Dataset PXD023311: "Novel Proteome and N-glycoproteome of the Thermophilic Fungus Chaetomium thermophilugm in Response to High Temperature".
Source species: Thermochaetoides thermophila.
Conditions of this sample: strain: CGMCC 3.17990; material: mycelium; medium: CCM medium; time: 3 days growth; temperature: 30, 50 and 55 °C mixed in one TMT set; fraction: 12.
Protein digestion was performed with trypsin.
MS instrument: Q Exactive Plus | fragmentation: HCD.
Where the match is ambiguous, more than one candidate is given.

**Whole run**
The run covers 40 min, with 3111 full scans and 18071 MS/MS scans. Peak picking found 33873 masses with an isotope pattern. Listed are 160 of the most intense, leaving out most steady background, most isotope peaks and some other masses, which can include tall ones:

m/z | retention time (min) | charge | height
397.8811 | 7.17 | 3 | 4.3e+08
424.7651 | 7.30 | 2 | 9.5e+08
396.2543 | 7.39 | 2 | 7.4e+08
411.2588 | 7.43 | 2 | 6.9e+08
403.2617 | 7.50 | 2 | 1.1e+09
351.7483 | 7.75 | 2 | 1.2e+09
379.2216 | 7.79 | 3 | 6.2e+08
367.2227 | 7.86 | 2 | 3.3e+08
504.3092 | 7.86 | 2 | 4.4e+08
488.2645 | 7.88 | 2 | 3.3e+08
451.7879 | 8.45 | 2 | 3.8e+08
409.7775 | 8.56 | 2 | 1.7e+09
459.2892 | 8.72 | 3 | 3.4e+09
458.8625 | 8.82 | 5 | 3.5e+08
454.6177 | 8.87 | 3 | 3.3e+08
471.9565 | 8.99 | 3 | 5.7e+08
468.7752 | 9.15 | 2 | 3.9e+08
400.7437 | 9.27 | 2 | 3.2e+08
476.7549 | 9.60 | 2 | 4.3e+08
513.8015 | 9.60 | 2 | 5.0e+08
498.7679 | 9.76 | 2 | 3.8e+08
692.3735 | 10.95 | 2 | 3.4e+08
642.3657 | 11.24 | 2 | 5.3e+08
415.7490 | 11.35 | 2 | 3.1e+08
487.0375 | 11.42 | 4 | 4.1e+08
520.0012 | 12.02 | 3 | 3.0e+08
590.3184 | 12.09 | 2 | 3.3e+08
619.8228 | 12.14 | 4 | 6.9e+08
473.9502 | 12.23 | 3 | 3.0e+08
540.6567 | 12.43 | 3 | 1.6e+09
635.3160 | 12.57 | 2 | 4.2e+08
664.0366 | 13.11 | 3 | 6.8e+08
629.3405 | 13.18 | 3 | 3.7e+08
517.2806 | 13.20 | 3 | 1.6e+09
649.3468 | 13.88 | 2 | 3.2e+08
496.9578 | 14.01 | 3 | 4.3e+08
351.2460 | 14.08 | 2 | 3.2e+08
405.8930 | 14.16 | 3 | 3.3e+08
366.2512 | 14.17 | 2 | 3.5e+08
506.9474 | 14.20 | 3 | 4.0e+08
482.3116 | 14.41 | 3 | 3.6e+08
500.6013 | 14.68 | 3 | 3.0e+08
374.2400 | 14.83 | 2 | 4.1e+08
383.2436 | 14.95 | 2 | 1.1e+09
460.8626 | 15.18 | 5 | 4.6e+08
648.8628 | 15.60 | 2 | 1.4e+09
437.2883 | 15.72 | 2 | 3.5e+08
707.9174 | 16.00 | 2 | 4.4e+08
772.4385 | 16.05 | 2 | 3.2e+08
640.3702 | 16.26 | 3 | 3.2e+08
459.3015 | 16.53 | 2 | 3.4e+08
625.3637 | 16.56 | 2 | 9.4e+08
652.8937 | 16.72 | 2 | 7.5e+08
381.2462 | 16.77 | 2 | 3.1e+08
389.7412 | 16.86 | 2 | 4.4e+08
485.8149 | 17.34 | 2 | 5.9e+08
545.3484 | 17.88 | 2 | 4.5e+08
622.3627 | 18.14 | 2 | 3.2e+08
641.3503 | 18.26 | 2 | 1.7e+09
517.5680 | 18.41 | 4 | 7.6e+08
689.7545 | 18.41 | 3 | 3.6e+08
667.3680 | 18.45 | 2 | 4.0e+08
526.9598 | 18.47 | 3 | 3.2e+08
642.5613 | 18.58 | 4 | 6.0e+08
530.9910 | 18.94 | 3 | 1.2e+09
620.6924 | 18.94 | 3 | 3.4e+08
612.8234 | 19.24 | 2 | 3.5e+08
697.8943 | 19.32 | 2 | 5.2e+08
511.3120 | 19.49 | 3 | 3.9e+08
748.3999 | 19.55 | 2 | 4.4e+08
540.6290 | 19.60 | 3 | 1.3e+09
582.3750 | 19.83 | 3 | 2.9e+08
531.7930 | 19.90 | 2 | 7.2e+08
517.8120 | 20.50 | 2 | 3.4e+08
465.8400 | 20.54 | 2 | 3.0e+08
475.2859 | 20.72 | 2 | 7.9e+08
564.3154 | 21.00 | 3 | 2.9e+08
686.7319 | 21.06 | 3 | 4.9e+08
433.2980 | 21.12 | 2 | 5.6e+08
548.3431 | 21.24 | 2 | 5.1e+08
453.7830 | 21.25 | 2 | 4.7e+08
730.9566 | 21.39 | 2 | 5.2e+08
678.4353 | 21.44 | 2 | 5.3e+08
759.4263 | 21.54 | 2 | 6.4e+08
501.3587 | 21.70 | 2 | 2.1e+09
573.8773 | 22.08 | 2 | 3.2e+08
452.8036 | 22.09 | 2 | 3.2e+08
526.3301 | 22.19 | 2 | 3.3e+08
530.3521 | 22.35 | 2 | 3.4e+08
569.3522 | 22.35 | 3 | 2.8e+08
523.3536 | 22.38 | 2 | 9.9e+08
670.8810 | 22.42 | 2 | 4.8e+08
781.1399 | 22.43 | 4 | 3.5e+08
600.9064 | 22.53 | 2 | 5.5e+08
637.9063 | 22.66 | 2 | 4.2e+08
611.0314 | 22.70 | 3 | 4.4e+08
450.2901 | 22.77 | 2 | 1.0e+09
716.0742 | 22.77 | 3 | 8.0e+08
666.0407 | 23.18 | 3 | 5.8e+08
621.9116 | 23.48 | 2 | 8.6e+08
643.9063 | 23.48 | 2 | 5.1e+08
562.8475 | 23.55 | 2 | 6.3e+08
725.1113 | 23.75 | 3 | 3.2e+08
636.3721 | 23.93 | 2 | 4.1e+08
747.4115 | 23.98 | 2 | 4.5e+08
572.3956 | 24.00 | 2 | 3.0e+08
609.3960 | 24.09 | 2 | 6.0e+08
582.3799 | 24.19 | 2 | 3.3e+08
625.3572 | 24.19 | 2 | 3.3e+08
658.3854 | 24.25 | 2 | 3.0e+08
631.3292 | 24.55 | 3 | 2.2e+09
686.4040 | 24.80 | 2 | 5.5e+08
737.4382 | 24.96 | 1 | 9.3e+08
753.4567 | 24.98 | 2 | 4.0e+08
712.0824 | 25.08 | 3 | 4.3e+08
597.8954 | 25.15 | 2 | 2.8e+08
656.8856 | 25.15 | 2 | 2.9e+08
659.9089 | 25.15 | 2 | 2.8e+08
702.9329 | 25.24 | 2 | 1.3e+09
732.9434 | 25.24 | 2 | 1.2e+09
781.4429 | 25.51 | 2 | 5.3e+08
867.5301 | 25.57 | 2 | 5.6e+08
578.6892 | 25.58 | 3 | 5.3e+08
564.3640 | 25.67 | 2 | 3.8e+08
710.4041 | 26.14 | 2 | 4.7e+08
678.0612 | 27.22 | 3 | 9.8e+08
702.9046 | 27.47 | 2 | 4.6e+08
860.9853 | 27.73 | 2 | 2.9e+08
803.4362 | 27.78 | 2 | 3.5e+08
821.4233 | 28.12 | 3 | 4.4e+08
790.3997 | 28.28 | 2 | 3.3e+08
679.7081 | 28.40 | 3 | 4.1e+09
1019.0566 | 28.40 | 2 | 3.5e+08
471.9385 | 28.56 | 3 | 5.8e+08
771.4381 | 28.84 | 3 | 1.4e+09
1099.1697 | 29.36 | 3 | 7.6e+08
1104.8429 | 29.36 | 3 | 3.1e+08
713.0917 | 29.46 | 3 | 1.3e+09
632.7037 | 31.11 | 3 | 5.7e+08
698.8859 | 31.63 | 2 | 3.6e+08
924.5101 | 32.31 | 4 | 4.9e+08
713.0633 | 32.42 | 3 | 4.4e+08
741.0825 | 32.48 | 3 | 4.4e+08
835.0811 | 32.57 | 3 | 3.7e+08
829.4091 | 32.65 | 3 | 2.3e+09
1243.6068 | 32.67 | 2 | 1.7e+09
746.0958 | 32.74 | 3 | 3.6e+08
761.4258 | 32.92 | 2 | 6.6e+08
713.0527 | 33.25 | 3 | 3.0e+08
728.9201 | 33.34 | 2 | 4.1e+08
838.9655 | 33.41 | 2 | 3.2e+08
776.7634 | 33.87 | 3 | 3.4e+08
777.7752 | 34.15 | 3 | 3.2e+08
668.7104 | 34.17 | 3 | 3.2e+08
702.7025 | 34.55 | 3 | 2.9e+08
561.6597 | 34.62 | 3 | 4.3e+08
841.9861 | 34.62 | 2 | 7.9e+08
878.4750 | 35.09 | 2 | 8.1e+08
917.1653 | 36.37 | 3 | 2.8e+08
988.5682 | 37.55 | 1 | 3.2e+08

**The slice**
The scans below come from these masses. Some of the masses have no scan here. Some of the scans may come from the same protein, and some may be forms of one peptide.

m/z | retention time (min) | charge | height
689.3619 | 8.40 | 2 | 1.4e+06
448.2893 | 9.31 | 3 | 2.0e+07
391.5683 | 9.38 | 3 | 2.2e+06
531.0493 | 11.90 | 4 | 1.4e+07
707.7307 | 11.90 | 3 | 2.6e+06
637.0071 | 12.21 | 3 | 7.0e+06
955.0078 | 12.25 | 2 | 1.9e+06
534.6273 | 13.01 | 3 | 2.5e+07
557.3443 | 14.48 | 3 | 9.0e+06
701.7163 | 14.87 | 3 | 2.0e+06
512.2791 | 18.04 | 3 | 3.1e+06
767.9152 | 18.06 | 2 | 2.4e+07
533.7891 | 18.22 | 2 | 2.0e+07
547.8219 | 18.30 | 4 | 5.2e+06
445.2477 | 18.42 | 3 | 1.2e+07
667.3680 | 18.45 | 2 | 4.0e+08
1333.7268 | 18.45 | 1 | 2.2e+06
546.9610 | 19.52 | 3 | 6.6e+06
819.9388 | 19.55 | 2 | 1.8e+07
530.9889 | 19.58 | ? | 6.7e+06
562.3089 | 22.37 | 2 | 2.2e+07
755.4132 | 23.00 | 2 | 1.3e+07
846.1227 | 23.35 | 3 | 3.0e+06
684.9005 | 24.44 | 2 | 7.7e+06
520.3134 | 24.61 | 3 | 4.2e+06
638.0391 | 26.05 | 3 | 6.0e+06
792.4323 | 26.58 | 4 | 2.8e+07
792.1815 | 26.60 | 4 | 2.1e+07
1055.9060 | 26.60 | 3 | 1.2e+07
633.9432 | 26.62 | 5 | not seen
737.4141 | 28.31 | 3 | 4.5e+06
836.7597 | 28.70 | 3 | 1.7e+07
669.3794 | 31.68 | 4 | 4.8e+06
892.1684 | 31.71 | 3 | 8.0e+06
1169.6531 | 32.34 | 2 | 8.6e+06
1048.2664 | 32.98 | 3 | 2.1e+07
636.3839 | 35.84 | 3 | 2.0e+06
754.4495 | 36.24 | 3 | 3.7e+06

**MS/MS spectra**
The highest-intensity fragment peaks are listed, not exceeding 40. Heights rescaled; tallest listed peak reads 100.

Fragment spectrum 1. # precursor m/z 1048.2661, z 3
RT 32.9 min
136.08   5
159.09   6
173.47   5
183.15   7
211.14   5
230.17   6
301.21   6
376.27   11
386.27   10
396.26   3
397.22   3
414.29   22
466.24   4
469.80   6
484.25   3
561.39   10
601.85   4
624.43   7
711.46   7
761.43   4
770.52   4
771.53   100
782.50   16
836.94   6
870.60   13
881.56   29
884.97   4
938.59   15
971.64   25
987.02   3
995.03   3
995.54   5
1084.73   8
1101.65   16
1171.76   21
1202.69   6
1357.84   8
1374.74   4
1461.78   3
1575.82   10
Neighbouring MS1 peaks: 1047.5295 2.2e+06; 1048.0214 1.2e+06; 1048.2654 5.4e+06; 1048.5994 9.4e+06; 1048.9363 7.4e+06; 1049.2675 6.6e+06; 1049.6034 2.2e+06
Sequence: none found

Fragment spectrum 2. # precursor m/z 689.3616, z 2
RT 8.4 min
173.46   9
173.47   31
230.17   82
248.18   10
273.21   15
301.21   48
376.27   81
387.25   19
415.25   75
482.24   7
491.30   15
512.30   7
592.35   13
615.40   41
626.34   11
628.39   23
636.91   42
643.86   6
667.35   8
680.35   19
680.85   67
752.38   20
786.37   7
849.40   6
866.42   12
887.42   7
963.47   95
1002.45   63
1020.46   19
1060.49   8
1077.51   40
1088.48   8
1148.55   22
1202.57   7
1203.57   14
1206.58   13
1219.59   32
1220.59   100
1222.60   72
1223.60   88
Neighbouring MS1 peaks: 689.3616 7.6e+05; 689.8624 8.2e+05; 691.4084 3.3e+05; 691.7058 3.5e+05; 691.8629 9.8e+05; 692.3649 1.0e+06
Sequence: [TMT6plex]-ANPNC[Carbamidomethyl]TDK[TMT6plex], 99%
Fragment ions: 230.17 (intact tag); 273.21 (a1); 301.21 (b1); 376.27 (y1); 387.25 (a2); 415.25 (b2); 482.24 (y6^2); 491.30 (y2); 512.30 (b3); 592.35 (y3); 626.34 (b4); 680.35 (prec-18^2); 680.85 (prec-17^2); 752.38 (y4); 786.37 (b5); 849.40 (y5-17); 866.42 (y5); 887.42 (b6); 963.47 (y6); 1002.45 (b7); 1060.49 (y7-17); 1077.51 (y7)

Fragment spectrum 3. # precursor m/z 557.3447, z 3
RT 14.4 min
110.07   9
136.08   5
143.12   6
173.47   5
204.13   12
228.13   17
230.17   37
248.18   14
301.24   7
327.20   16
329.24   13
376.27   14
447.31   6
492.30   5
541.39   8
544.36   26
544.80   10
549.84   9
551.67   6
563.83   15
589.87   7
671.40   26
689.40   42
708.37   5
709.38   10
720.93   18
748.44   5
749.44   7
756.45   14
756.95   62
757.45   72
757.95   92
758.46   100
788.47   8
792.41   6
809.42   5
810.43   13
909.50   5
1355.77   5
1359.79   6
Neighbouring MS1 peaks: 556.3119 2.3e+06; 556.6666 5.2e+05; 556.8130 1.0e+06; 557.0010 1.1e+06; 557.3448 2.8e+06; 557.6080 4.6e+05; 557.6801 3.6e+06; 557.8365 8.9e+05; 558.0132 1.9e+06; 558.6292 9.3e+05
Sequence: [TMT6plex]-VYYNK[TMT6plex]PAK[TMT6plex], 99%
Fragment ions: 136.08 (imm(Y)); 230.17 (intact tag); 301.24 (a1); 329.24 (b1); 376.27 (y1); 447.31 (y2); 492.30 (b2); 544.36 (y3); 551.67 (prec-17^3); 563.83 (b5^2); 589.87 (y6^2); 671.40 (y7^2)

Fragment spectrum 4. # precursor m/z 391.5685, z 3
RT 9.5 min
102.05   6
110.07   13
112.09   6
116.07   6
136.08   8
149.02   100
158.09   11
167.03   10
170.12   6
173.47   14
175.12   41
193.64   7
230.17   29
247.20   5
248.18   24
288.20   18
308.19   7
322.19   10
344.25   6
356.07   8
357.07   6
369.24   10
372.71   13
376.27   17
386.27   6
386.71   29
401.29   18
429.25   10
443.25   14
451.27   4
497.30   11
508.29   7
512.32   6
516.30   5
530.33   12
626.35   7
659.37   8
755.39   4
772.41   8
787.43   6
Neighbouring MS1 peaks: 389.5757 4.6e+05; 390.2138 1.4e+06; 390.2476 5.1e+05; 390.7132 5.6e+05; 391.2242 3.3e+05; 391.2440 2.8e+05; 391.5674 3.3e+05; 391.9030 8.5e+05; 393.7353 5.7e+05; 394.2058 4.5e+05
Sequence: [TMT6plex]-RQEELIR, 99%
Fragment ions: 102.05 (imm(E)); 112.09 (imm(R-17)); 158.09 (y1-17); 175.12 (y1); 193.64 (b1^2); 230.17 (intact tag); 288.20 (y2); 322.19 (b3^2); 386.27 (b1); 386.71 (b4^2); 401.29 (y3); 443.25 (b5^2); 497.30 (b2-17); 512.32 (y4-18); 530.33 (y4); 626.35 (b3-17); 659.37 (y5); 755.39 (b4-17); 772.41 (b4); 787.43 (y6)

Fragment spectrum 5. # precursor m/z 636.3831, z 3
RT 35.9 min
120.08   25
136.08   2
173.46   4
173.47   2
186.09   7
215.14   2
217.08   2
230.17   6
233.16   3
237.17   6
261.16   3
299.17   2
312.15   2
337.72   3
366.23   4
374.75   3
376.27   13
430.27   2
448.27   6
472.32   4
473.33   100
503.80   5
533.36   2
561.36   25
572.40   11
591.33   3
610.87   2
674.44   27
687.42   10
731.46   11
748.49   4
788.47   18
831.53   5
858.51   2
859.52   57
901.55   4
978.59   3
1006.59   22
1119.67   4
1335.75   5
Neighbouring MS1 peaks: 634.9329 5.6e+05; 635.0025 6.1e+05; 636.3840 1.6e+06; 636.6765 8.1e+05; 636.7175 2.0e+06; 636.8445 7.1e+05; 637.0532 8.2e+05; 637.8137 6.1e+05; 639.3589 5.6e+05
Sequence: [TMT6plex]-FAIIGQFLTDVPK[TMT6plex], 99%
Fragment ions: 120.08 (imm(F)); 186.09 (internal GQ); 215.14 (internal LT); 217.08 (internal TD); 230.17 (intact tag); 233.16 (internal FL-28); 237.17 (y2^2); 261.16 (internal FL); 299.17 (internal IGQ); 312.15 (internal DVP); 376.27 (y1); 430.27 (b2-18); 448.27 (b2); 473.33 (y2); 533.36 (a3); 561.36 (b3); 572.40 (y3); 674.44 (b4); 687.42 (y4); 731.46 (b5); 788.47 (y5); 831.53 (a6); 859.52 (b6); 901.55 (y6); 978.59 (a7); 1006.59 (b7); 1119.67 (b8); 1335.75 (b10)

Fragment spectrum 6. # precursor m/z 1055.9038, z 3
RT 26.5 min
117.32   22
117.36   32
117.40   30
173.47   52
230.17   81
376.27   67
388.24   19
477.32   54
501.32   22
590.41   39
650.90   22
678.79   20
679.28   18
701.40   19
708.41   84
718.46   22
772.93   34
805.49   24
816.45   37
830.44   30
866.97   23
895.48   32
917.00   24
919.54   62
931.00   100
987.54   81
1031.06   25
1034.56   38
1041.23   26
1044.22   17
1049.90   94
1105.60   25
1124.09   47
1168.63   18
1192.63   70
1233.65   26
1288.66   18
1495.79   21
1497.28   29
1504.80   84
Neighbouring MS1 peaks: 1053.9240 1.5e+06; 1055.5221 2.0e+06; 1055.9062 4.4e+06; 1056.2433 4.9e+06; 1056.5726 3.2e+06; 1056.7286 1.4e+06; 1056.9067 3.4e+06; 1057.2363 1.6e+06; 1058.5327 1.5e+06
Sequence: [TMT6plex]-GTIAEELK[TMT6plex]DESTGAISADNSQLTK[TMT6plex], 99%
Fragment ions: 230.17 (intact tag); 376.27 (y1); 388.24 (b2); 477.32 (y2); 501.32 (b3); 590.41 (y3); 650.90 (b8^2); 701.40 (b5); 708.41 (b9^2); 718.46 (y4); 772.93 (b10^2); 805.49 (y5); 816.45 (b11^2); 830.44 (b6); 866.97 (b12^2); 895.48 (b13^2); 919.54 (y6); 931.00 (b14^2); 987.54 (b15^2); 1031.06 (b16^2); 1034.56 (y7); 1049.90 (prec-18^3); 1105.60 (y8); 1124.09 (b18^2); 1168.63 (y18^2); 1192.63 (y9); 1288.66 (b21^2)

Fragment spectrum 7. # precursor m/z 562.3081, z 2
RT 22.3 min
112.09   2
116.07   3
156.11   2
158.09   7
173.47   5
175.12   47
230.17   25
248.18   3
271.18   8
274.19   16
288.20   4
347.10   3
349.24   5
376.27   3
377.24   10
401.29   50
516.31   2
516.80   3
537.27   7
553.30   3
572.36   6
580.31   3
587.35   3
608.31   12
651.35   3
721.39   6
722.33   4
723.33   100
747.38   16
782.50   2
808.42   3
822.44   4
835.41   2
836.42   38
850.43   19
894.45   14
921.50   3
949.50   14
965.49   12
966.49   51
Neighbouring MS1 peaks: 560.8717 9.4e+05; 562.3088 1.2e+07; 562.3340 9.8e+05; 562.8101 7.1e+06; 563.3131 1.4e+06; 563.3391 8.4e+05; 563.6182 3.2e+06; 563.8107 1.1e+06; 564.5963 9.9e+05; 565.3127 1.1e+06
Sequence: [TMT6plex]-FC[Carbamidomethyl]ADIIR, 99%
Fragment ions: 112.09 (imm(R-17)); 158.09 (y1-17); 175.12 (y1); 230.17 (intact tag); 271.18 (y2-17); 288.20 (y2); 347.10 (internal C[Carbamidomethyl]AD); 349.24 (a1); 377.24 (b1); 401.29 (y3); 516.31 (y4); 537.27 (b2); 553.30 (prec-18^2); 580.31 (a3); 587.35 (y5); 608.31 (b3); 723.33 (b4); 747.38 (y6); 808.42 (a5); 836.42 (b5); 921.50 (a6); 949.50 (b6)

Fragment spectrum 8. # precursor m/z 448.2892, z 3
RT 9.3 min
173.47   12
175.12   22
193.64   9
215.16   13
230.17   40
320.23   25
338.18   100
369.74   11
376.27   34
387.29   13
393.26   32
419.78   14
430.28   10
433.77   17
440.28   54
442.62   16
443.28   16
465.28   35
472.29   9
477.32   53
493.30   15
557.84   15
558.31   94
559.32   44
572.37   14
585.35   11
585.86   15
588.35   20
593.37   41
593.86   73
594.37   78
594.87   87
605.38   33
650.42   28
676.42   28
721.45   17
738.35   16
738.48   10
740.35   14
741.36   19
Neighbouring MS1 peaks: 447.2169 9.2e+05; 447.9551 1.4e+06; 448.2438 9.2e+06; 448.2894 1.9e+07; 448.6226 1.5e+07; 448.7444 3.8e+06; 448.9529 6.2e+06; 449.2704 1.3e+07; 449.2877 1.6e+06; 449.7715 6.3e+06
Sequence: [TMT6plex]-RAPLAQTK[TMT6plex], 99%
Fragment ions: 193.64 (b1^2); 230.17 (intact tag); 369.74 (b5^2); 376.27 (y1); 433.77 (b6^2); 440.28 (b2-17); 442.62 (prec-17^3); 477.32 (y2); 588.35 (y3-17); 605.38 (y3); 650.42 (b4-17); 676.42 (y4); 721.45 (b5-17); 738.48 (b5)

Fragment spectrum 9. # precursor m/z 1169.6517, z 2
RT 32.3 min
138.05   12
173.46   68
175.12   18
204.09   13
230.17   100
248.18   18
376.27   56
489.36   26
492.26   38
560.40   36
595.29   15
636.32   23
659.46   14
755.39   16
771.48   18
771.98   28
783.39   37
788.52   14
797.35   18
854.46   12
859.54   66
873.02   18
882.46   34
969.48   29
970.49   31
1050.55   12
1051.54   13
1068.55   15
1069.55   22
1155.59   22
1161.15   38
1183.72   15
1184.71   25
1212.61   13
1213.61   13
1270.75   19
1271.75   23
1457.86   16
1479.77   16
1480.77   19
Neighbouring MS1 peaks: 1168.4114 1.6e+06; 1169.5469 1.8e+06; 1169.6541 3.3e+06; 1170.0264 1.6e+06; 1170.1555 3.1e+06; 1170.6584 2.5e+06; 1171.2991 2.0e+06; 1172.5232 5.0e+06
Sequence: [TMT6plex]-FN[Deamidated]GSFVSVSGPELGAVAIK[TMT6plex], 98%
Fragment ions: 230.17 (intact tag); 376.27 (y1); 489.36 (y2); 492.26 (b2); 560.40 (y3); 636.32 (b4); 659.46 (y4); 755.39 (a5); 783.39 (b5); 854.46 (a6); 882.46 (b6); 969.48 (b7); 970.49 (b7 iso1); 1050.55 (b8-18); 1051.54 (b8-18 iso1); 1068.55 (b8); 1155.59 (b9); 1161.15 (prec-17^2); 1183.72 (y10); 1212.61 (b10); 1213.61 (b10 iso1); 1270.75 (y11); 1271.75 (y11 iso1)

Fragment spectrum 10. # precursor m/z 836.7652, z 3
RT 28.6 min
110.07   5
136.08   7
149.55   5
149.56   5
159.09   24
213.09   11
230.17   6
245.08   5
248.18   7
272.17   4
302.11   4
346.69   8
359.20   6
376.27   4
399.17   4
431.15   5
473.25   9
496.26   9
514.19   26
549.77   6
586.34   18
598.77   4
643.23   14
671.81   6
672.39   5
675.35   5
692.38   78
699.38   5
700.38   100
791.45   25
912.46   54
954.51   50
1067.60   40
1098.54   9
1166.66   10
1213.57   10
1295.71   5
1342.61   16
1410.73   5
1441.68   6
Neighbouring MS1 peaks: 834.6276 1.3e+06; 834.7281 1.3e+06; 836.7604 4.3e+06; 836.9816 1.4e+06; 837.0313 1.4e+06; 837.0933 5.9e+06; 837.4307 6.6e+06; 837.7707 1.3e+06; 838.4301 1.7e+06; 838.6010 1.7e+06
Sequence: [TMT6plex]-NELNPDWDEVLYVPVHSPR, 90%
Fragment ions: 110.07 (imm(H)); 136.08 (imm(Y)); 159.09 (imm(W)); 213.09 (internal PD); 230.17 (intact tag); 245.08 (internal DE); 272.17 (y2); 302.11 (internal DW); 346.69 (y6^2); 359.20 (y3); 399.17 (internal PDW); 431.15 (internal WDE); 473.25 (b2); 496.26 (y4); 514.19 (internal PDWD); 586.34 (b3); 643.23 (internal PDWDE); 672.39 (a4); 675.35 (y6-17); 692.38 (y6); 700.38 (b4); 791.45 (y7); 912.46 (b6); 954.51 (y8); 1067.60 (y9); 1098.54 (b7); 1166.66 (y10); 1213.57 (b8); 1295.71 (y11); 1342.61 (b9); 1410.73 (y12); 1441.68 (b10)

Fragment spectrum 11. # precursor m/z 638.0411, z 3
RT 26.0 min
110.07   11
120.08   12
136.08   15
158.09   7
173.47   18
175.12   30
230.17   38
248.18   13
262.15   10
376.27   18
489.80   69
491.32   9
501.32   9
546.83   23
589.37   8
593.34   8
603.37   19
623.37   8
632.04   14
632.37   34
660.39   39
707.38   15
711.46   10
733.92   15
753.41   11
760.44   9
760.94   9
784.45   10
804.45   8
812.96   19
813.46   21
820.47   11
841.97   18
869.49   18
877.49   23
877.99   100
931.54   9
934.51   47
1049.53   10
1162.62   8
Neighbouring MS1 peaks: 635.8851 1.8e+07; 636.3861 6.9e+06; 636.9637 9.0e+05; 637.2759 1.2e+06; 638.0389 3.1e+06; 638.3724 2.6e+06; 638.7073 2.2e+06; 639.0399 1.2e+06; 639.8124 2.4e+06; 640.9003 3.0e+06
Sequence: [TMT6plex]-YK[TMT6plex]LDNLNFTGLR, 99%
Fragment ions: 120.08 (imm(F)); 136.08 (imm(Y)); 158.09 (y1-17); 175.12 (y1); 230.17 (intact tag); 489.80 (b4^2); 546.83 (b5^2); 593.34 (y5); 603.37 (b6^2); 632.04 (prec-18^3); 632.37 (prec-17^3); 660.39 (b7^2); 707.38 (y6); 733.92 (b8^2); 760.44 (y11^2); 760.94 (y11^2 iso1); 784.45 (b9^2); 804.45 (b10-17^2); 812.96 (b10^2); 813.46 (b10^2 iso1); 820.47 (y7); 934.51 (y8); 1049.53 (y9); 1162.62 (y10)

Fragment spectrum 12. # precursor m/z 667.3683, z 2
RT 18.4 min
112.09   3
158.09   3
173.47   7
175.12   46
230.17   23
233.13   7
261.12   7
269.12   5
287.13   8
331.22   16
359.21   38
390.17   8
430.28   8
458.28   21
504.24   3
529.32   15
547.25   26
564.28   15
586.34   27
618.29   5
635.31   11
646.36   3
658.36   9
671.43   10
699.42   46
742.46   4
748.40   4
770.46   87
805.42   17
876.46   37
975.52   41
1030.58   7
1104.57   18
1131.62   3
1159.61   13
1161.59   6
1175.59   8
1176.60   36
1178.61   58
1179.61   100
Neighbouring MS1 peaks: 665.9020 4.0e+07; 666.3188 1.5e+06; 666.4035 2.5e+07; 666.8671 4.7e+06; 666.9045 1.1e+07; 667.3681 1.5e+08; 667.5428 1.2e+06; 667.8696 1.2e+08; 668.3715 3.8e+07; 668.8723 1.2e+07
Sequence: [TMT6plex]-EVAGLAPYER, 99%
Fragment ions: 112.09 (imm(R-17)); 158.09 (y1-17); 175.12 (y1); 230.17 (intact tag); 233.13 (internal PY-28); 261.12 (internal PY); 287.13 (y2-17); 331.22 (a1); 359.21 (b1); 390.17 (internal PYE); 430.28 (a2); 458.28 (b2); 529.32 (b3); 547.25 (y4-17); 564.28 (y4); 586.34 (b4); 618.29 (y5-17); 635.31 (y5); 658.36 (prec-18^2); 671.43 (a5); 699.42 (b5); 742.46 (a6); 748.40 (y6); 770.46 (b6); 805.42 (y7); 876.46 (y8); 975.52 (y9); 1030.58 (b8); 1131.62 (a9); 1159.61 (b9)

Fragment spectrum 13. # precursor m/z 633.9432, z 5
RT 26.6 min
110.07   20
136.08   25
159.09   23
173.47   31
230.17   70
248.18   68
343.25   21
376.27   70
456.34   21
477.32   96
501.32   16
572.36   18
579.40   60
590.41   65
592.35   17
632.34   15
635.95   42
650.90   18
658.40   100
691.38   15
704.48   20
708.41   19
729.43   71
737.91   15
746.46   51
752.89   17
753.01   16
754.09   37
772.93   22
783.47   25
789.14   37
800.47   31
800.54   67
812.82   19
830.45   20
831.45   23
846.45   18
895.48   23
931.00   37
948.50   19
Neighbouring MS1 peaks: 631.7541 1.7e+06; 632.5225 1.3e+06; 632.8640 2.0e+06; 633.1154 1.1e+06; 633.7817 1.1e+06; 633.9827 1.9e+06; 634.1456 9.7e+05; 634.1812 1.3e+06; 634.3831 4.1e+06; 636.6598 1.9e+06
Same neutral mass as scan 6, in a different charge state and at about the same time. The peaks in common include that scan's b8^2, b9^2, b10^2, b13^2, b14^2, y1, y2 and y3.
Sequence: [TMT6plex]-GTIAEELK[TMT6plex]DESTGAISADNSQLTK[TMT6plex], 90%
Fragment ions: 230.17 (intact tag); 376.27 (y1); 477.32 (y2); 501.32 (b3); 572.36 (b4); 590.41 (y3); 650.90 (b8^2); 708.41 (b9^2); 729.43 (internal EELK[TMT6plex]); 772.93 (b10^2); 830.45 (b6); 895.48 (b13^2); 931.00 (b14^2)

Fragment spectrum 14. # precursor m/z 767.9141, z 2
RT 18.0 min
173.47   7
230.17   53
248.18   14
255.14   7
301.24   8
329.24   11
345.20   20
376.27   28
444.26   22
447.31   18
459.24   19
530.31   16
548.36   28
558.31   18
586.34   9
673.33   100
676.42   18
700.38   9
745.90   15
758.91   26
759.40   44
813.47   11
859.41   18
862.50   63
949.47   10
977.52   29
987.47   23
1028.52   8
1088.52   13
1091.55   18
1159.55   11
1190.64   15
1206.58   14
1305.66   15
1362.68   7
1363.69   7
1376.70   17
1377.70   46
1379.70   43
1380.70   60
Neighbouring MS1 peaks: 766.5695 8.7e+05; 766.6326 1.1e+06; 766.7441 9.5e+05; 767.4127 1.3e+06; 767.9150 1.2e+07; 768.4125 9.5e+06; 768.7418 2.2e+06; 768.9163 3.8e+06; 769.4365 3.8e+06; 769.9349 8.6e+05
Sequence: [TMT6plex]-DNVDWQTAK[TMT6plex], 99%
Fragment ions: 230.17 (intact tag); 345.20 (b1); 376.27 (y1); 447.31 (y2); 459.24 (b2); 530.31 (a3); 548.36 (y3); 558.31 (b3); 673.33 (b4); 676.42 (y4); 758.91 (prec-18^2); 759.40 (prec-17^2); 859.41 (b5); 862.50 (y5); 977.52 (y6); 987.47 (b6); 1088.52 (b7); 1159.55 (b8); 1190.64 (y8)
Another precursor seems to contribute: [TMT6plex]-VAADNIYDATPR [z=2] - 444.26 (y4); 586.34 (b4); 700.38 (b5); 813.47 (b6); 949.47 (y8); 1091.55 (b8); 1206.58 (y11)

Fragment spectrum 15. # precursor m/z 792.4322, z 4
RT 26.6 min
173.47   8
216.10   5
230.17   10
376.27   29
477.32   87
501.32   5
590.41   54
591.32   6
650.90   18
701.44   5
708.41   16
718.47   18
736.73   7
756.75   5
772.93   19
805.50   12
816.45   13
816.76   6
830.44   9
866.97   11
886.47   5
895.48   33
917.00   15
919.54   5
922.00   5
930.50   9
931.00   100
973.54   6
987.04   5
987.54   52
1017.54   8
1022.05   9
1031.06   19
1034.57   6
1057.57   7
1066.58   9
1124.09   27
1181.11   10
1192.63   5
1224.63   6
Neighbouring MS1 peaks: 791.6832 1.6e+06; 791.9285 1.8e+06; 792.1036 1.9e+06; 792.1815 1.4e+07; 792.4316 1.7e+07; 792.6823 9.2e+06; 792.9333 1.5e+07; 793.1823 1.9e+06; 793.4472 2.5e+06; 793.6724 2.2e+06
Sequence: [TMT6plex]-GTIAEELK[TMT6plex]DESTGAISADNSQLTK[TMT6plex] selected as M+1, 99%
Fragment ions: 216.10 (internal SQ); 230.17 (intact tag); 376.27 (y1); 477.32 (y2); 501.32 (b3); 590.41 (y3); 650.90 (b8^2); 701.44 (y4-17); 708.41 (b9^2); 718.47 (y4); 772.93 (b10^2); 805.50 (y5); 816.45 (b11^2); 830.44 (b6); 866.97 (b12^2); 886.47 (b13-18^2); 895.48 (b13^2); 919.54 (y6); 922.00 (b14-18^2); 931.00 (b14^2); 987.54 (b15^2); 1017.54 (y7-17); 1022.05 (b16-18^2); 1031.06 (b16^2); 1034.57 (y7); 1057.57 (b17-18^2); 1066.58 (b17^2); 1124.09 (b18^2); 1181.11 (b19^2); 1192.63 (y9); 1224.63 (b20^2)

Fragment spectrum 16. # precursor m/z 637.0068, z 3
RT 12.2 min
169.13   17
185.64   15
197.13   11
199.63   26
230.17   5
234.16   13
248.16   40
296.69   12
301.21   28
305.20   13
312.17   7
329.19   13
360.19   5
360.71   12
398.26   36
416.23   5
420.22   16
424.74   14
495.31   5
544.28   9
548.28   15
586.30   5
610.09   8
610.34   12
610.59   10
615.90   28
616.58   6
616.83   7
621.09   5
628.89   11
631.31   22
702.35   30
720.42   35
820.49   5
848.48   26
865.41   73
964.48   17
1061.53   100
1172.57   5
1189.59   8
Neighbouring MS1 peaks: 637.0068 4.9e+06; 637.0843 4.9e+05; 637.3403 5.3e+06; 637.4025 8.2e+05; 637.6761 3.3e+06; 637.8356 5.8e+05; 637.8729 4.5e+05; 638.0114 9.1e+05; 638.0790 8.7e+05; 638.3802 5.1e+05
Sequence: [TMT6plex]-APPPQQPVYASSQPGR, 99%
Fragment ions: 169.13 (internal PV-28); 197.13 (internal PV); 230.17 (intact tag); 301.21 (b1); 312.17 (y3-17); 329.19 (y3); 360.19 (internal PVY); 398.26 (b2); 420.22 (internal PPPQ); 495.31 (b3); 544.28 (y5); 548.28 (internal PPPQQ); 586.30 (y11-18^2); 631.31 (y6); 702.35 (y7); 720.42 (b5); 820.49 (a6); 848.48 (b6); 865.41 (y8); 964.48 (y9); 1061.53 (y10); 1172.57 (y11-17); 1189.59 (y11)

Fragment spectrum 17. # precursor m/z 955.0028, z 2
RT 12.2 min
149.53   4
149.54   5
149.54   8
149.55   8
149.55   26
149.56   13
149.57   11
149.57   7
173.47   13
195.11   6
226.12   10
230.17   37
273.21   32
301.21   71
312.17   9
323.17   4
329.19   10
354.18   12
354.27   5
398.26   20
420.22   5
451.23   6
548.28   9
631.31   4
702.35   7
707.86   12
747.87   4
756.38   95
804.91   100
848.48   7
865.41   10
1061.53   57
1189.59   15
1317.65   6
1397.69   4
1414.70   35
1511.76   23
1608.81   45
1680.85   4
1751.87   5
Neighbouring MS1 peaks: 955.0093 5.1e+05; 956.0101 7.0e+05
The same neutral mass as scan 16, at another charge and at about the same time. The peaks in common include scan 16's b2, b6, y3, y6, y7, y8, y10 and y11.
Sequence: [TMT6plex]-APPPQQPVYASSQPGR, 90%
Fragment ions: 195.11 (internal PP); 226.12 (internal PQ); 230.17 (intact tag); 273.21 (a1); 301.21 (b1); 312.17 (y3-17); 323.17 (internal PPQ); 329.19 (y3); 354.18 (internal PQQ); 398.26 (b2); 420.22 (internal PPPQ); 451.23 (internal PPQQ); 548.28 (internal PPPQQ); 631.31 (y6); 702.35 (y7); 707.86 (y13^2); 747.87 (y14-17^2); 756.38 (y14^2); 804.91 (y15^2); 848.48 (b6); 865.41 (y8); 1061.53 (y10); 1189.59 (y11); 1317.65 (y12); 1397.69 (y13-17); 1414.70 (y13); 1511.76 (y14); 1608.81 (y15)

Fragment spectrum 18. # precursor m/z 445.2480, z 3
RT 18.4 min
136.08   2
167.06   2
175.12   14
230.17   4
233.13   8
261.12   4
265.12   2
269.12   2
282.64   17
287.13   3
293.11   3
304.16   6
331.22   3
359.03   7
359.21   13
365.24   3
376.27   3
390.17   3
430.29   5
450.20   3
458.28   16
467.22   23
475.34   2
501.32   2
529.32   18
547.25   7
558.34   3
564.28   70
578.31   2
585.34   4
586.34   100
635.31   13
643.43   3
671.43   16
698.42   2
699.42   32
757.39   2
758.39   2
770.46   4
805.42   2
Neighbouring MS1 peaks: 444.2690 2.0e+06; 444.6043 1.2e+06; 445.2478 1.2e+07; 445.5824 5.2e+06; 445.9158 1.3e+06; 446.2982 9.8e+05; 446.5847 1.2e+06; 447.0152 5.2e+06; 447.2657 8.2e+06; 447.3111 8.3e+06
The same neutral mass as scan 12, at another charge and at about the same time. The peaks in common include that scan's b3, b4, b5, b6, y1, y4, y5 and y7.
Sequence: [TMT6plex]-EVAGLAPYER, 99%
Fragment ions: 136.08 (imm(Y)); 175.12 (y1); 230.17 (intact tag); 233.13 (internal PY-28); 261.12 (internal PY); 265.12 (internal YE-28); 282.64 (y4^2); 287.13 (y2-17); 293.11 (internal YE); 304.16 (y2); 331.22 (a1); 359.21 (b1); 390.17 (internal PYE); 430.29 (a2); 450.20 (y3-17); 458.28 (b2); 467.22 (y3); 501.32 (a3); 529.32 (b3); 547.25 (y4-17); 558.34 (a4); 564.28 (y4); 586.34 (b4); 635.31 (y5); 671.43 (a5); 699.42 (b5); 770.46 (b6); 805.42 (y7)

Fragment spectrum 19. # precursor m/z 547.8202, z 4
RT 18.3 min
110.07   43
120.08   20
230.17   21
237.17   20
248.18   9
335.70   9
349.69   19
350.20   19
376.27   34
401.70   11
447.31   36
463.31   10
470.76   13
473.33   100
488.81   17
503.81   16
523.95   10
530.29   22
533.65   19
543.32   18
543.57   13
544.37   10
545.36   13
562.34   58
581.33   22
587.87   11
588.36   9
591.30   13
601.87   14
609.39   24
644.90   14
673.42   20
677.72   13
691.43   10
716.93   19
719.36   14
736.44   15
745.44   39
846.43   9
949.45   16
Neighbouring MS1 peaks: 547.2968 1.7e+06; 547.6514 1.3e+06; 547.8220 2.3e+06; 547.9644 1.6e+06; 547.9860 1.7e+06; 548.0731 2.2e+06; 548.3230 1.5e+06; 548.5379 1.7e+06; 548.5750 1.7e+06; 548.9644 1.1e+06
Sequence: [TMT6plex]-LK[TMT6plex]FEIQAGSGHDAK[TMT6plex], 99%
Fragment ions: 110.07 (imm(H)); 120.08 (imm(F)); 230.17 (intact tag); 350.20 (y4^2); 376.27 (y1); 447.31 (y2); 488.81 (b4^2); 543.32 (prec-18^4); 543.57 (prec-17^4); 545.36 (b5^2); 562.34 (y3); 581.33 (b12^3); 609.39 (b6^2); 644.90 (b7^2); 673.42 (b8^2); 716.93 (b9^2); 736.44 (b10-18^2); 745.44 (b10^2)

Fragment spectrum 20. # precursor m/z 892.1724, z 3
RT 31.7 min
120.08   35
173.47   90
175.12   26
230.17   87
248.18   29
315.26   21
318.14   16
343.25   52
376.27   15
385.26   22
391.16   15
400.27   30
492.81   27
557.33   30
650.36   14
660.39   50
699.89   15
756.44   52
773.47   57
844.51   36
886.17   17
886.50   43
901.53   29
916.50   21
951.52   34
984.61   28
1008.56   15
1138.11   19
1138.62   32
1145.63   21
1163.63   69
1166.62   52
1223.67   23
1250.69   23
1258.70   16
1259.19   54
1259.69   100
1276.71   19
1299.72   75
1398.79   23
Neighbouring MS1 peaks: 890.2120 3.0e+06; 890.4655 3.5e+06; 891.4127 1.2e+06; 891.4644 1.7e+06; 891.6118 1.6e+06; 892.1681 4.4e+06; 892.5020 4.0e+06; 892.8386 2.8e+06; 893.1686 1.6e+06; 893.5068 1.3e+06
Sequence: [TMT6plex]-LGPYIAGFDLVGEEGQGK[TMT6plex]PLR, 99%
Fragment ions: 120.08 (imm(F)); 175.12 (y1); 230.17 (intact tag); 315.26 (a1); 318.14 (internal GPY); 343.25 (b1); 385.26 (y3); 391.16 (internal AGFD); 400.27 (b2); 492.81 (y7^2); 557.33 (y8^2); 650.36 (y10^2); 660.39 (b4); 699.89 (y11^2); 756.44 (y12^2); 773.47 (b5); 844.51 (b6); 886.17 (prec-18^3); 886.50 (prec-18^3 iso1); 901.53 (b7); 951.52 (y16^2); 984.61 (y7); 1138.11 (y19^2); 1138.62 (y19^2 iso1); 1145.63 (b18^2); 1163.63 (b9); 1166.62 (y20^2); 1250.69 (b20^2); 1258.70 (b10-18); 1276.71 (b10); 1299.72 (y10); 1398.79 (y11)

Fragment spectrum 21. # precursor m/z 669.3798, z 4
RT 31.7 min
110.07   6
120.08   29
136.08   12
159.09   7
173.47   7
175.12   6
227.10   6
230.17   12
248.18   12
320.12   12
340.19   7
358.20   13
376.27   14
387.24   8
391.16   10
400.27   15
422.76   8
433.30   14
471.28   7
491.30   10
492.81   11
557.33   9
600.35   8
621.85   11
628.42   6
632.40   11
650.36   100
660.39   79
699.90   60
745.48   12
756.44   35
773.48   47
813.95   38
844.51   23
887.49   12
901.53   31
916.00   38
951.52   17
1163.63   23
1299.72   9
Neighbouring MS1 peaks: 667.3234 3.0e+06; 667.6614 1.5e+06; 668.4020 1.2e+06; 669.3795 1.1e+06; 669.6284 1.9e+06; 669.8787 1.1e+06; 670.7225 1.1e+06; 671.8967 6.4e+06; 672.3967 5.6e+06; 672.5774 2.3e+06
Same neutral mass as scan 20, in a different charge state and at about the same time. Shared peaks include that scan's y1, y7^2, y8^2, y10, y10^2, y11^2, y12^2 and y16^2.
Sequence: [TMT6plex]-LGPYIAGFDLVGEEGQGK[TMT6plex]PLR, 99%
Fragment ions: 120.08 (imm(F)); 136.08 (imm(Y)); 175.12 (y1); 230.17 (intact tag); 320.12 (internal GFD); 391.16 (internal AGFD); 400.27 (b2); 492.81 (y7^2); 557.33 (y8^2); 621.85 (y9^2); 632.40 (a4); 650.36 (y10^2); 660.39 (b4); 699.90 (y11^2); 745.48 (a5); 756.44 (y12^2); 773.48 (b5); 813.95 (y13^2); 844.51 (b6); 887.49 (y14^2); 901.53 (b7); 916.00 (y15^2); 951.52 (y16^2); 1163.63 (b9); 1299.72 (y10)

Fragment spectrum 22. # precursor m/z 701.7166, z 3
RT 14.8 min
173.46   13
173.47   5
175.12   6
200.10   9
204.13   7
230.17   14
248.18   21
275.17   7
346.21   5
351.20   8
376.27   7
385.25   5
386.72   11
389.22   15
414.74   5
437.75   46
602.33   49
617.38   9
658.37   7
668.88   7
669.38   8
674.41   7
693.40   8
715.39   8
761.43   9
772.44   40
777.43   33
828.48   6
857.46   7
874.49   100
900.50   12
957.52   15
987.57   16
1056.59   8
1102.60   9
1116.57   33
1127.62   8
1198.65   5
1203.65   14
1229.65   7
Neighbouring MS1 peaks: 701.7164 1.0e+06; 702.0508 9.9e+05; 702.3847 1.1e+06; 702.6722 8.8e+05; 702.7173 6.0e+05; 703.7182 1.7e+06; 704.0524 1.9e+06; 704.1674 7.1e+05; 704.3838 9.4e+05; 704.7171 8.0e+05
Sequence: [TMT6plex]-AATEVAQTDLPPTH[Carbamidomethyl]PIR, 70%
Fragment ions: 175.12 (y1); 200.10 (internal AQ); 230.17 (intact tag); 385.25 (y3); 389.22 (y6^2); 437.75 (y7^2); 602.33 (b4); 772.44 (b6); 777.43 (y6); 857.46 (y7-17); 874.49 (y7); 900.50 (b7); 987.57 (y8); 1102.60 (y9); 1116.57 (b9); 1203.65 (y10); 1229.65 (b10)

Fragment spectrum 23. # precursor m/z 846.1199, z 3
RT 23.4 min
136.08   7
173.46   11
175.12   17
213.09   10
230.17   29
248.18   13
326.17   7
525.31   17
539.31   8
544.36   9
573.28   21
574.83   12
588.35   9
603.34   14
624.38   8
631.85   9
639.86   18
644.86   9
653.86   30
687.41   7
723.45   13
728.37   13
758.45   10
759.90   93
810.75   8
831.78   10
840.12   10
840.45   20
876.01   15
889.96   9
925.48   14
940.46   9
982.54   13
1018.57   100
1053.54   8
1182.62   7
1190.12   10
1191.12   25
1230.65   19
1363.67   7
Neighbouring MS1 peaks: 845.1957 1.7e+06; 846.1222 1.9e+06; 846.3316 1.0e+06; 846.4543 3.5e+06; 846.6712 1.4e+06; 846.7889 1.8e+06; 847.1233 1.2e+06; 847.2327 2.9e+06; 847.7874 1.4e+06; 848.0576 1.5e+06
Sequence: [TMT6plex]-NNDK[TMT6plex]FAGTPDPYAVVSLNR, 99%
Fragment ions: 136.08 (imm(Y)); 175.12 (y1); 213.09 (internal PD); 230.17 (intact tag); 539.31 (b5^2); 573.28 (b3); 574.83 (b6^2); 588.35 (y5); 603.34 (b7^2); 644.86 (b8-18^2); 653.86 (b8^2); 687.41 (y6); 758.45 (y7); 759.90 (b10^2); 840.12 (prec-18^3); 840.45 (prec-17^3); 889.96 (b12^2); 925.48 (b13^2); 982.54 (y16^2); 1018.57 (y9); 1230.65 (y11)

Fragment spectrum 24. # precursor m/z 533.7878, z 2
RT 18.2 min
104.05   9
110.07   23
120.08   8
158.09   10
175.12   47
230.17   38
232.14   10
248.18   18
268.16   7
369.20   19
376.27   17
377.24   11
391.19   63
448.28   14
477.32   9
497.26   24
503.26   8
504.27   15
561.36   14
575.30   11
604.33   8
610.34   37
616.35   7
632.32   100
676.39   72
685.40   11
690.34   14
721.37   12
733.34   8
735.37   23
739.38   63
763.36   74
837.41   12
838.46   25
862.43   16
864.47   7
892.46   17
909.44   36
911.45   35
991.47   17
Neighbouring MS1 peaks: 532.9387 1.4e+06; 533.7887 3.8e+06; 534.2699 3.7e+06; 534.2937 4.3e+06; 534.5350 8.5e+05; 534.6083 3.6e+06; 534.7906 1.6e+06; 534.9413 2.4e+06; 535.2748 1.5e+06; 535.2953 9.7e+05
Sequence: [TMT6plex]-FALDSER, 98%
Fragment ions: 120.08 (imm(F)); 158.09 (y1-17); 175.12 (y1); 230.17 (intact tag); 377.24 (b1); 391.19 (y3); 448.28 (b2); 561.36 (b3); 676.39 (b4); 690.34 (y6); 864.47 (a6); 892.46 (b6)

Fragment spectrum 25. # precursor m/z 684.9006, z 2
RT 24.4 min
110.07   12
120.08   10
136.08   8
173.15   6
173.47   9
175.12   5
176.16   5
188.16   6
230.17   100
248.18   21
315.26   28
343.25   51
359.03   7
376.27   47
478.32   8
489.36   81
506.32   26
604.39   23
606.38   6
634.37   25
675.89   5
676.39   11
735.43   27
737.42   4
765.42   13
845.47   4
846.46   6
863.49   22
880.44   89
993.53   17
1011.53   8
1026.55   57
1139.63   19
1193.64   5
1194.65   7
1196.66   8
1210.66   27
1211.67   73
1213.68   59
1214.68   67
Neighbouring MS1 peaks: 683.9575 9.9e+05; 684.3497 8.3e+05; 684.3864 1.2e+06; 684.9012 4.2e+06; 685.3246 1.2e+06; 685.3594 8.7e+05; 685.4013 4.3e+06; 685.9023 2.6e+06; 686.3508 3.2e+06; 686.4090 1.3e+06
Sequence: [TMT6plex]-LYQMDIK[TMT6plex], 99%
Fragment ions: 136.08 (imm(Y)); 230.17 (intact tag); 315.26 (a1); 343.25 (b1); 376.27 (y1); 478.32 (a2); 489.36 (y2); 506.32 (b2); 604.39 (y3); 606.38 (a3); 634.37 (b3); 675.89 (prec-18^2); 676.39 (prec-17^2); 735.43 (y4); 737.42 (a4); 765.42 (b4); 845.47 (y5-18); 846.46 (y5-17); 863.49 (y5); 880.44 (b5); 993.53 (b6); 1026.55 (y6)

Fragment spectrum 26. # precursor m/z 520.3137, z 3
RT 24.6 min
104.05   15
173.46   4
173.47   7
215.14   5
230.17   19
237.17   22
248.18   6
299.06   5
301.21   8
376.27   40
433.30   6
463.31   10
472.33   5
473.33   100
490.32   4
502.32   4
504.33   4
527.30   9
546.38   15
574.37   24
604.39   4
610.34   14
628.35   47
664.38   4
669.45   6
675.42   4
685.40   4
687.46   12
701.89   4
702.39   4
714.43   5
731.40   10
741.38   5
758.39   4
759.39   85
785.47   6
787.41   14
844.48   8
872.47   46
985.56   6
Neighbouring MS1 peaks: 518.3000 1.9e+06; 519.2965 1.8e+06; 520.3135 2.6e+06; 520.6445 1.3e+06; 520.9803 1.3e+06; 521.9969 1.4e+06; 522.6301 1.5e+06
Sequence: no peptide assigned

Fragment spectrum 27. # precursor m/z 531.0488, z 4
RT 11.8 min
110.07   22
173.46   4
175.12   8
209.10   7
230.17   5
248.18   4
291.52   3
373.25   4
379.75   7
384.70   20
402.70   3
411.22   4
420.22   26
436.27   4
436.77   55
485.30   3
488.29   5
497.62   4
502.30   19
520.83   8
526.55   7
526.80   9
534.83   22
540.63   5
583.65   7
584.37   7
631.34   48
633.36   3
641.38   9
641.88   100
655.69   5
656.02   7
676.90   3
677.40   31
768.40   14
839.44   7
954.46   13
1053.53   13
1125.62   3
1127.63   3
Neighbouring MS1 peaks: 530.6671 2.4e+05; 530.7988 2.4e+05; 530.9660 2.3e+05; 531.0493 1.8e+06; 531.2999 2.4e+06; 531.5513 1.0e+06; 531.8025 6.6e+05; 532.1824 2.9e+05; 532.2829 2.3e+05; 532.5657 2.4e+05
Sequence: [TMT6plex]-GNK[TMT6plex]NPVVDAHEEVVR, 99%
Fragment ions: 110.07 (imm(H)); 175.12 (y1); 209.10 (internal AH); 230.17 (intact tag); 373.25 (y3); 379.75 (b3^2); 384.70 (y6^2); 411.22 (y7-18^2); 420.22 (y7^2); 436.77 (b4^2); 485.30 (b5^2); 497.62 (b10^3); 502.30 (y4); 526.55 (prec-18^4); 526.80 (prec-17^4); 534.83 (b6^2); 540.63 (b11^3); 583.65 (b12^3); 584.37 (b7^2); 631.34 (y5); 633.36 (b8-17^2); 641.88 (b8^2); 677.40 (b9^2); 768.40 (y6); 839.44 (y7); 954.46 (y8); 1053.53 (y9)

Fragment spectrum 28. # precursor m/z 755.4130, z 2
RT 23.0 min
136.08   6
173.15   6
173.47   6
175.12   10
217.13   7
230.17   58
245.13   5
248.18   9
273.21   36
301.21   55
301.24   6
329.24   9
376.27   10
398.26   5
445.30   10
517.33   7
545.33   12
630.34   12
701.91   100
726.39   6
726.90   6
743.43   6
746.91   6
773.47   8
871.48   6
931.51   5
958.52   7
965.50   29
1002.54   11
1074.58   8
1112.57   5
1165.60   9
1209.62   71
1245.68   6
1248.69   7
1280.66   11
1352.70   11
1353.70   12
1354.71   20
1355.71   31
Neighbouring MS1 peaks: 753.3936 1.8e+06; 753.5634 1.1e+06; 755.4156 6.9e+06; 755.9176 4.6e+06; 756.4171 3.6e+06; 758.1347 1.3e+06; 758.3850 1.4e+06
Sequence: [TMT6plex]-APFPTSTAYLGR, 99%
Fragment ions: 136.08 (imm(Y)); 175.12 (y1); 217.13 (internal PF-28); 230.17 (intact tag); 245.13 (internal PF); 273.21 (a1); 301.21 (b1); 398.26 (b2); 517.33 (a3); 545.33 (b3); 743.43 (b5); 746.91 (prec-17^2); 931.51 (b7); 965.50 (y9); 1002.54 (b8); 1112.57 (y10); 1165.60 (b9); 1209.62 (y11)

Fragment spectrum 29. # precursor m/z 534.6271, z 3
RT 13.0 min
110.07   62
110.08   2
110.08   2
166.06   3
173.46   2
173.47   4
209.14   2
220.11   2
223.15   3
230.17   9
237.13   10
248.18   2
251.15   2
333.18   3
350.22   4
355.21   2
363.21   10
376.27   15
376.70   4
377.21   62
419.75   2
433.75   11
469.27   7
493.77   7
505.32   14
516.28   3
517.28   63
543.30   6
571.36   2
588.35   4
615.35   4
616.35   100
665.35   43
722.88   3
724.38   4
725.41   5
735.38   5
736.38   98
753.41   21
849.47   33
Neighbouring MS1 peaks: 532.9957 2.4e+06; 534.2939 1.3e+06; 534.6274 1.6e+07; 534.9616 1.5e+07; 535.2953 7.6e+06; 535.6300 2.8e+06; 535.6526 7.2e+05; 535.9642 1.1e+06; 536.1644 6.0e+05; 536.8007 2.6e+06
Sequence: [TMT6plex]-TADVHIAC[Carbamidomethyl]EK[TMT6plex], 99%
Fragment ions: 110.07 (imm(H)); 209.14 (internal VH-28); 223.15 (internal HI-28); 230.17 (intact tag); 237.13 (internal VH); 251.15 (internal HI); 333.18 (y3^2); 350.22 (internal VHI); 376.27 (y1); 377.21 (b5^2); 433.75 (b6^2); 469.27 (b7^2); 493.77 (y6^2); 505.32 (y2); 517.28 (b3); 543.30 (y7^2); 588.35 (a4); 616.35 (b4); 665.35 (y3); 725.41 (a5); 736.38 (y4); 753.41 (b5); 849.47 (y5)

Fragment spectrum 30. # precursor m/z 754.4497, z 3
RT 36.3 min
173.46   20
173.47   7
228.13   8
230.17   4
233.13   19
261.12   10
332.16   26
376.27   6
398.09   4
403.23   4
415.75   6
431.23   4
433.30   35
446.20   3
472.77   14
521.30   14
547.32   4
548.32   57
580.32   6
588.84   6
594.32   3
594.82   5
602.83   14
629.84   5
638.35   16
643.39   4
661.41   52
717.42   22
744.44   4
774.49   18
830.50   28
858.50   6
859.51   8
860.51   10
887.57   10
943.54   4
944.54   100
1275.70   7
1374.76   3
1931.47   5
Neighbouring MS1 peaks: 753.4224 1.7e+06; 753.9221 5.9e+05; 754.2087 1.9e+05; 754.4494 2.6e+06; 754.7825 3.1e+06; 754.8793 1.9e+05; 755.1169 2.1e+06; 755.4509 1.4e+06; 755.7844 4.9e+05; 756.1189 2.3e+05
Sequence: [TMT6plex]-SMVGLLNPYAVLLLN[Deamidated]GK[TMT6plex], 99%
Fragment ions: 228.13 (internal LN); 230.17 (intact tag); 233.13 (internal PY-28); 261.12 (internal PY); 332.16 (internal PYA); 376.27 (y1); 431.23 (internal PYAV); 433.30 (y2); 446.20 (internal NPYA); 547.32 (b3); 548.32 (y3); 643.39 (y4-18); 661.41 (y4); 717.42 (b5); 774.49 (y5); 830.50 (b6); 887.57 (y6); 944.54 (b7); 1275.70 (b10); 1374.76 (b11)

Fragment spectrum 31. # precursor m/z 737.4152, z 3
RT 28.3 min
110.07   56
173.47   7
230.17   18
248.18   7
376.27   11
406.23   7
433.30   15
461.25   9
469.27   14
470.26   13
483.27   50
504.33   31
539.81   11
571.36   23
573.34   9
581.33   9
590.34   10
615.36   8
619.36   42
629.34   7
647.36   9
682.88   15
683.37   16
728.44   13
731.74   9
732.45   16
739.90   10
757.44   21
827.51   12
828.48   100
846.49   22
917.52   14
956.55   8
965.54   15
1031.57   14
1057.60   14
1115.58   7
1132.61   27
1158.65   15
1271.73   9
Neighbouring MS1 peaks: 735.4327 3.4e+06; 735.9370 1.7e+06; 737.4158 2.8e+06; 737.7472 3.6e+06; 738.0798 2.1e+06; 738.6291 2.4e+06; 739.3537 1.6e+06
Sequence: [TMT6plex]-IIDWAHITNANIDAGK[TMT6plex], 99%
Fragment ions: 110.07 (imm(H)); 230.17 (intact tag); 376.27 (y1); 433.30 (y2); 483.27 (b6^2); 504.33 (y3); 539.81 (b7^2); 571.36 (b3); 581.33 (b8-18^2); 590.34 (b8^2); 619.36 (y4); 647.36 (b9^2); 682.88 (b10^2); 683.37 (y11-17^2); 731.74 (prec-17^3); 732.45 (y5); 739.90 (b11^2); 757.44 (b4); 828.48 (b5); 846.49 (y6); 917.52 (y7); 965.54 (b6); 1031.57 (y8); 1115.58 (y9-17); 1132.61 (y9)

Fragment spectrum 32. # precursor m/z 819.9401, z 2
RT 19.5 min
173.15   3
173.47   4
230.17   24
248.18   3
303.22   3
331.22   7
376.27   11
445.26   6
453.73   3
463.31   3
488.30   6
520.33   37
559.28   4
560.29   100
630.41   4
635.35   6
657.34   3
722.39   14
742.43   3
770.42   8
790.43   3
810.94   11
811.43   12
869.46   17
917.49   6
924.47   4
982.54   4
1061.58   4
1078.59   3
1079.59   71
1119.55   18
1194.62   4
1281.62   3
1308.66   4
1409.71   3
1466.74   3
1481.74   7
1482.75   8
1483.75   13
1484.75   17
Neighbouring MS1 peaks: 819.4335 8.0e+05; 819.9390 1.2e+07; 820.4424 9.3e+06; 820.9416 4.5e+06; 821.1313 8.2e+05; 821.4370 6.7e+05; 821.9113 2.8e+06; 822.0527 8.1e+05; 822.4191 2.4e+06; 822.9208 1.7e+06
Sequence: [TMT6plex]-TNDPIFSDGSK[TMT6plex], 99%
Fragment ions: 230.17 (intact tag); 303.22 (a1); 331.22 (b1); 376.27 (y1); 445.26 (b2); 463.31 (y2); 520.33 (y3); 560.29 (b3); 635.35 (y4); 657.34 (b4); 722.39 (y5); 742.43 (a5); 770.42 (b5); 810.94 (prec-18^2); 811.43 (prec-17^2); 869.46 (y6); 917.49 (b6); 982.54 (y7); 1061.58 (y8-18); 1079.59 (y8); 1119.55 (b8); 1194.62 (y9); 1308.66 (y10)

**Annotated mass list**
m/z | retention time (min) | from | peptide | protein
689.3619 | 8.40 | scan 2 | [TMT6plex]-ANPNC[Carbamidomethyl]TDK[TMT6plex] | ADP-ribosylation factor GTPase-activating protein (G0SBP6)
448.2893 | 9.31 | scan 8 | [TMT6plex]-RAPLAQTK[TMT6plex] | Putative lipid-binding protein (G0SC68)
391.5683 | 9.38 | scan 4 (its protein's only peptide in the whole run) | [TMT6plex]-RQEELIR | F-box domain-containing protein (G0S7K0) (rests on one peptide)
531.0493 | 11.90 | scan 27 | [TMT6plex]-GNK[TMT6plex]NPVVDAHEEVVR | adenosine deaminase (G0SA49)
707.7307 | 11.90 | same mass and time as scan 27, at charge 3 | [TMT6plex]-GNK[TMT6plex]NPVVDAHEEVVR | adenosine deaminase (G0SA49)
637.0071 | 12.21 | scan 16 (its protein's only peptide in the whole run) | [TMT6plex]-APPPQQPVYASSQPGR | Mso1 N-terminal domain-containing protein (G0SFD5) (rests on one peptide)
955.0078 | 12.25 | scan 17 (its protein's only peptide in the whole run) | [TMT6plex]-APPPQQPVYASSQPGR | Mso1 N-terminal domain-containing protein (G0SFD5) (rests on one peptide)
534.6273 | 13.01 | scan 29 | [TMT6plex]-TADVHIAC[Carbamidomethyl]EK[TMT6plex] | Sulfite reductase [NADPH] subunit beta (G0S4A2)
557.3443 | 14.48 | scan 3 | [TMT6plex]-VYYNK[TMT6plex]PAK[TMT6plex] | Sulfite reductase [NADPH] subunit beta (G0S4A2)
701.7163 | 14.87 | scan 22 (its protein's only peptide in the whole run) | [TMT6plex]-AATEVAQTDLPPTH[Carbamidomethyl]PIR (uncertain) | Putative 14-3-3 protein (G0SBQ5), if the peptide is right (rests on one peptide)
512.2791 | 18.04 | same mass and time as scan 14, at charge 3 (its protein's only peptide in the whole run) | [TMT6plex]-DNVDWQTAK[TMT6plex] | PSP1 C-terminal domain-containing protein (G0RZ95) (rests on one peptide)
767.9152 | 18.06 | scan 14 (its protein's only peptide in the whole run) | [TMT6plex]-DNVDWQTAK[TMT6plex] | PSP1 C-terminal domain-containing protein (G0RZ95) (rests on one peptide)
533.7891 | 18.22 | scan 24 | [TMT6plex]-FALDSER | Sulfite reductase [NADPH] subunit beta (G0S4A2)
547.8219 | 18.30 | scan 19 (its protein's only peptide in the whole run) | [TMT6plex]-LK[TMT6plex]FEIQAGSGHDAK[TMT6plex] | GOLD domain-containing protein (G0SDI1) (rests on one peptide)
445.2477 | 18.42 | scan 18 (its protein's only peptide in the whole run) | [TMT6plex]-EVAGLAPYER | 60S ribosomal protein L36 (G0SBN1) (rests on one peptide)
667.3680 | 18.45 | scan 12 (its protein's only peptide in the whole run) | [TMT6plex]-EVAGLAPYER | 60S ribosomal protein L36 (G0SBN1) (rests on one peptide)
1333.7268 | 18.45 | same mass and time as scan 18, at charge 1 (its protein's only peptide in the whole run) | [TMT6plex]-EVAGLAPYER | 60S ribosomal protein L36 (G0SBN1) (rests on one peptide)
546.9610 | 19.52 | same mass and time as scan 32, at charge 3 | [TMT6plex]-TNDPIFSDGSK[TMT6plex] | Putative lipid-binding protein (G0SC68)
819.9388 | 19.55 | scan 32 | [TMT6plex]-TNDPIFSDGSK[TMT6plex] | Putative lipid-binding protein (G0SC68)
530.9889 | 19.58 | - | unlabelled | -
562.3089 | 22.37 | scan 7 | [TMT6plex]-FC[Carbamidomethyl]ADIIR | adenosine deaminase (G0SA49)
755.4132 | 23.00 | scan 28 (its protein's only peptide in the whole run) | [TMT6plex]-APFPTSTAYLGR | Putative mRNA decapping protein (G0S8A3) (rests on one peptide)
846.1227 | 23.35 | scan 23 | [TMT6plex]-NNDK[TMT6plex]FAGTPDPYAVVSLNR | Putative lipid-binding protein (G0SC68)
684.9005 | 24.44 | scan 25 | [TMT6plex]-LYQMDIK[TMT6plex] | ADP-ribosylation factor GTPase-activating protein (G0SBP6)
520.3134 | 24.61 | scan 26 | unlabelled | -
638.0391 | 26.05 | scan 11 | [TMT6plex]-YK[TMT6plex]LDNLNFTGLR | Sulfite reductase [NADPH] subunit beta (G0S4A2)
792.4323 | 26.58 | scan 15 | [TMT6plex]-GTIAEELK[TMT6plex]DESTGAISADNSQLTK[TMT6plex] selected as M+1 | Sulfite reductase [NADPH] subunit beta (G0S4A2)
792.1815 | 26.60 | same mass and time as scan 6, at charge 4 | [TMT6plex]-GTIAEELK[TMT6plex]DESTGAISADNSQLTK[TMT6plex] | Sulfite reductase [NADPH] subunit beta (G0S4A2)
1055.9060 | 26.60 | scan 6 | [TMT6plex]-GTIAEELK[TMT6plex]DESTGAISADNSQLTK[TMT6plex] | Sulfite reductase [NADPH] subunit beta (G0S4A2)
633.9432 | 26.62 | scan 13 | [TMT6plex]-GTIAEELK[TMT6plex]DESTGAISADNSQLTK[TMT6plex] | Sulfite reductase [NADPH] subunit beta (G0S4A2)
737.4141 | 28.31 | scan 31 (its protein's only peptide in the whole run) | [TMT6plex]-IIDWAHITNANIDAGK[TMT6plex] | Orotidine 5'-phosphate decarboxylase (G0RYJ1) (rests on one peptide)
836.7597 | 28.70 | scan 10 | [TMT6plex]-NELNPDWDEVLYVPVHSPR | Putative lipid-binding protein (G0SC68)
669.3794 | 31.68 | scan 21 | [TMT6plex]-LGPYIAGFDLVGEEGQGK[TMT6plex]PLR | adenosine deaminase (G0SA49)
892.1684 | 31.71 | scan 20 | [TMT6plex]-LGPYIAGFDLVGEEGQGK[TMT6plex]PLR | adenosine deaminase (G0SA49)
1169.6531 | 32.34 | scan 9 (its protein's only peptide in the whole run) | [TMT6plex]-FN[Deamidated]GSFVSVSGPELGAVAIK[TMT6plex] | acetyl-CoA C-acetyltransferase (G0S665) (rests on one peptide)
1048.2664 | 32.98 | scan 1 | unlabelled | -
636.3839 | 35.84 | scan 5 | [TMT6plex]-FAIIGQFLTDVPK[TMT6plex] | Sulfite reductase [NADPH] subunit beta (G0S4A2)
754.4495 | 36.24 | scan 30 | [TMT6plex]-SMVGLLNPYAVLLLN[Deamidated]GK[TMT6plex] | Putative lipid-binding protein (G0SC68)

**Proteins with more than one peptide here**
- Scans 2 and 25: 2 peptides of ADP-ribosylation factor GTPase-activating protein (CTHT_0054320, G0SBP6, Chaetomium thermophilum). These scans cover residues 342-348 and 898-905 of its 1058 residues.
- Scans 3, 5, 6, 11, 13, 15, 24 and 29: 6 peptides of Sulfite reductase [NADPH] subunit beta (CTHT_0039450, G0S4A2, Chaetomium thermophilum). These scans cover residues 527-539, 727-733, 896-903, 975-998, 1232-1241 and 1371-1382 of its 1532 residues.
- Scans 7, 20, 21 and 27: 3 peptides of adenosine deaminase (CTHT_0041000, G0SA49, Chaetomium thermophilum). These scans cover residues 5-19, 411-431 and 601-607 of its 619 residues.
- Scans 8, 10, 23, 30 and 32: 5 peptides of Putative lipid-binding protein (CTHT_0056130, G0SC68, Chaetomium thermophilum). These scans cover residues 454-480, 600-616, 627-637 and 764-782 of its 1993 residues.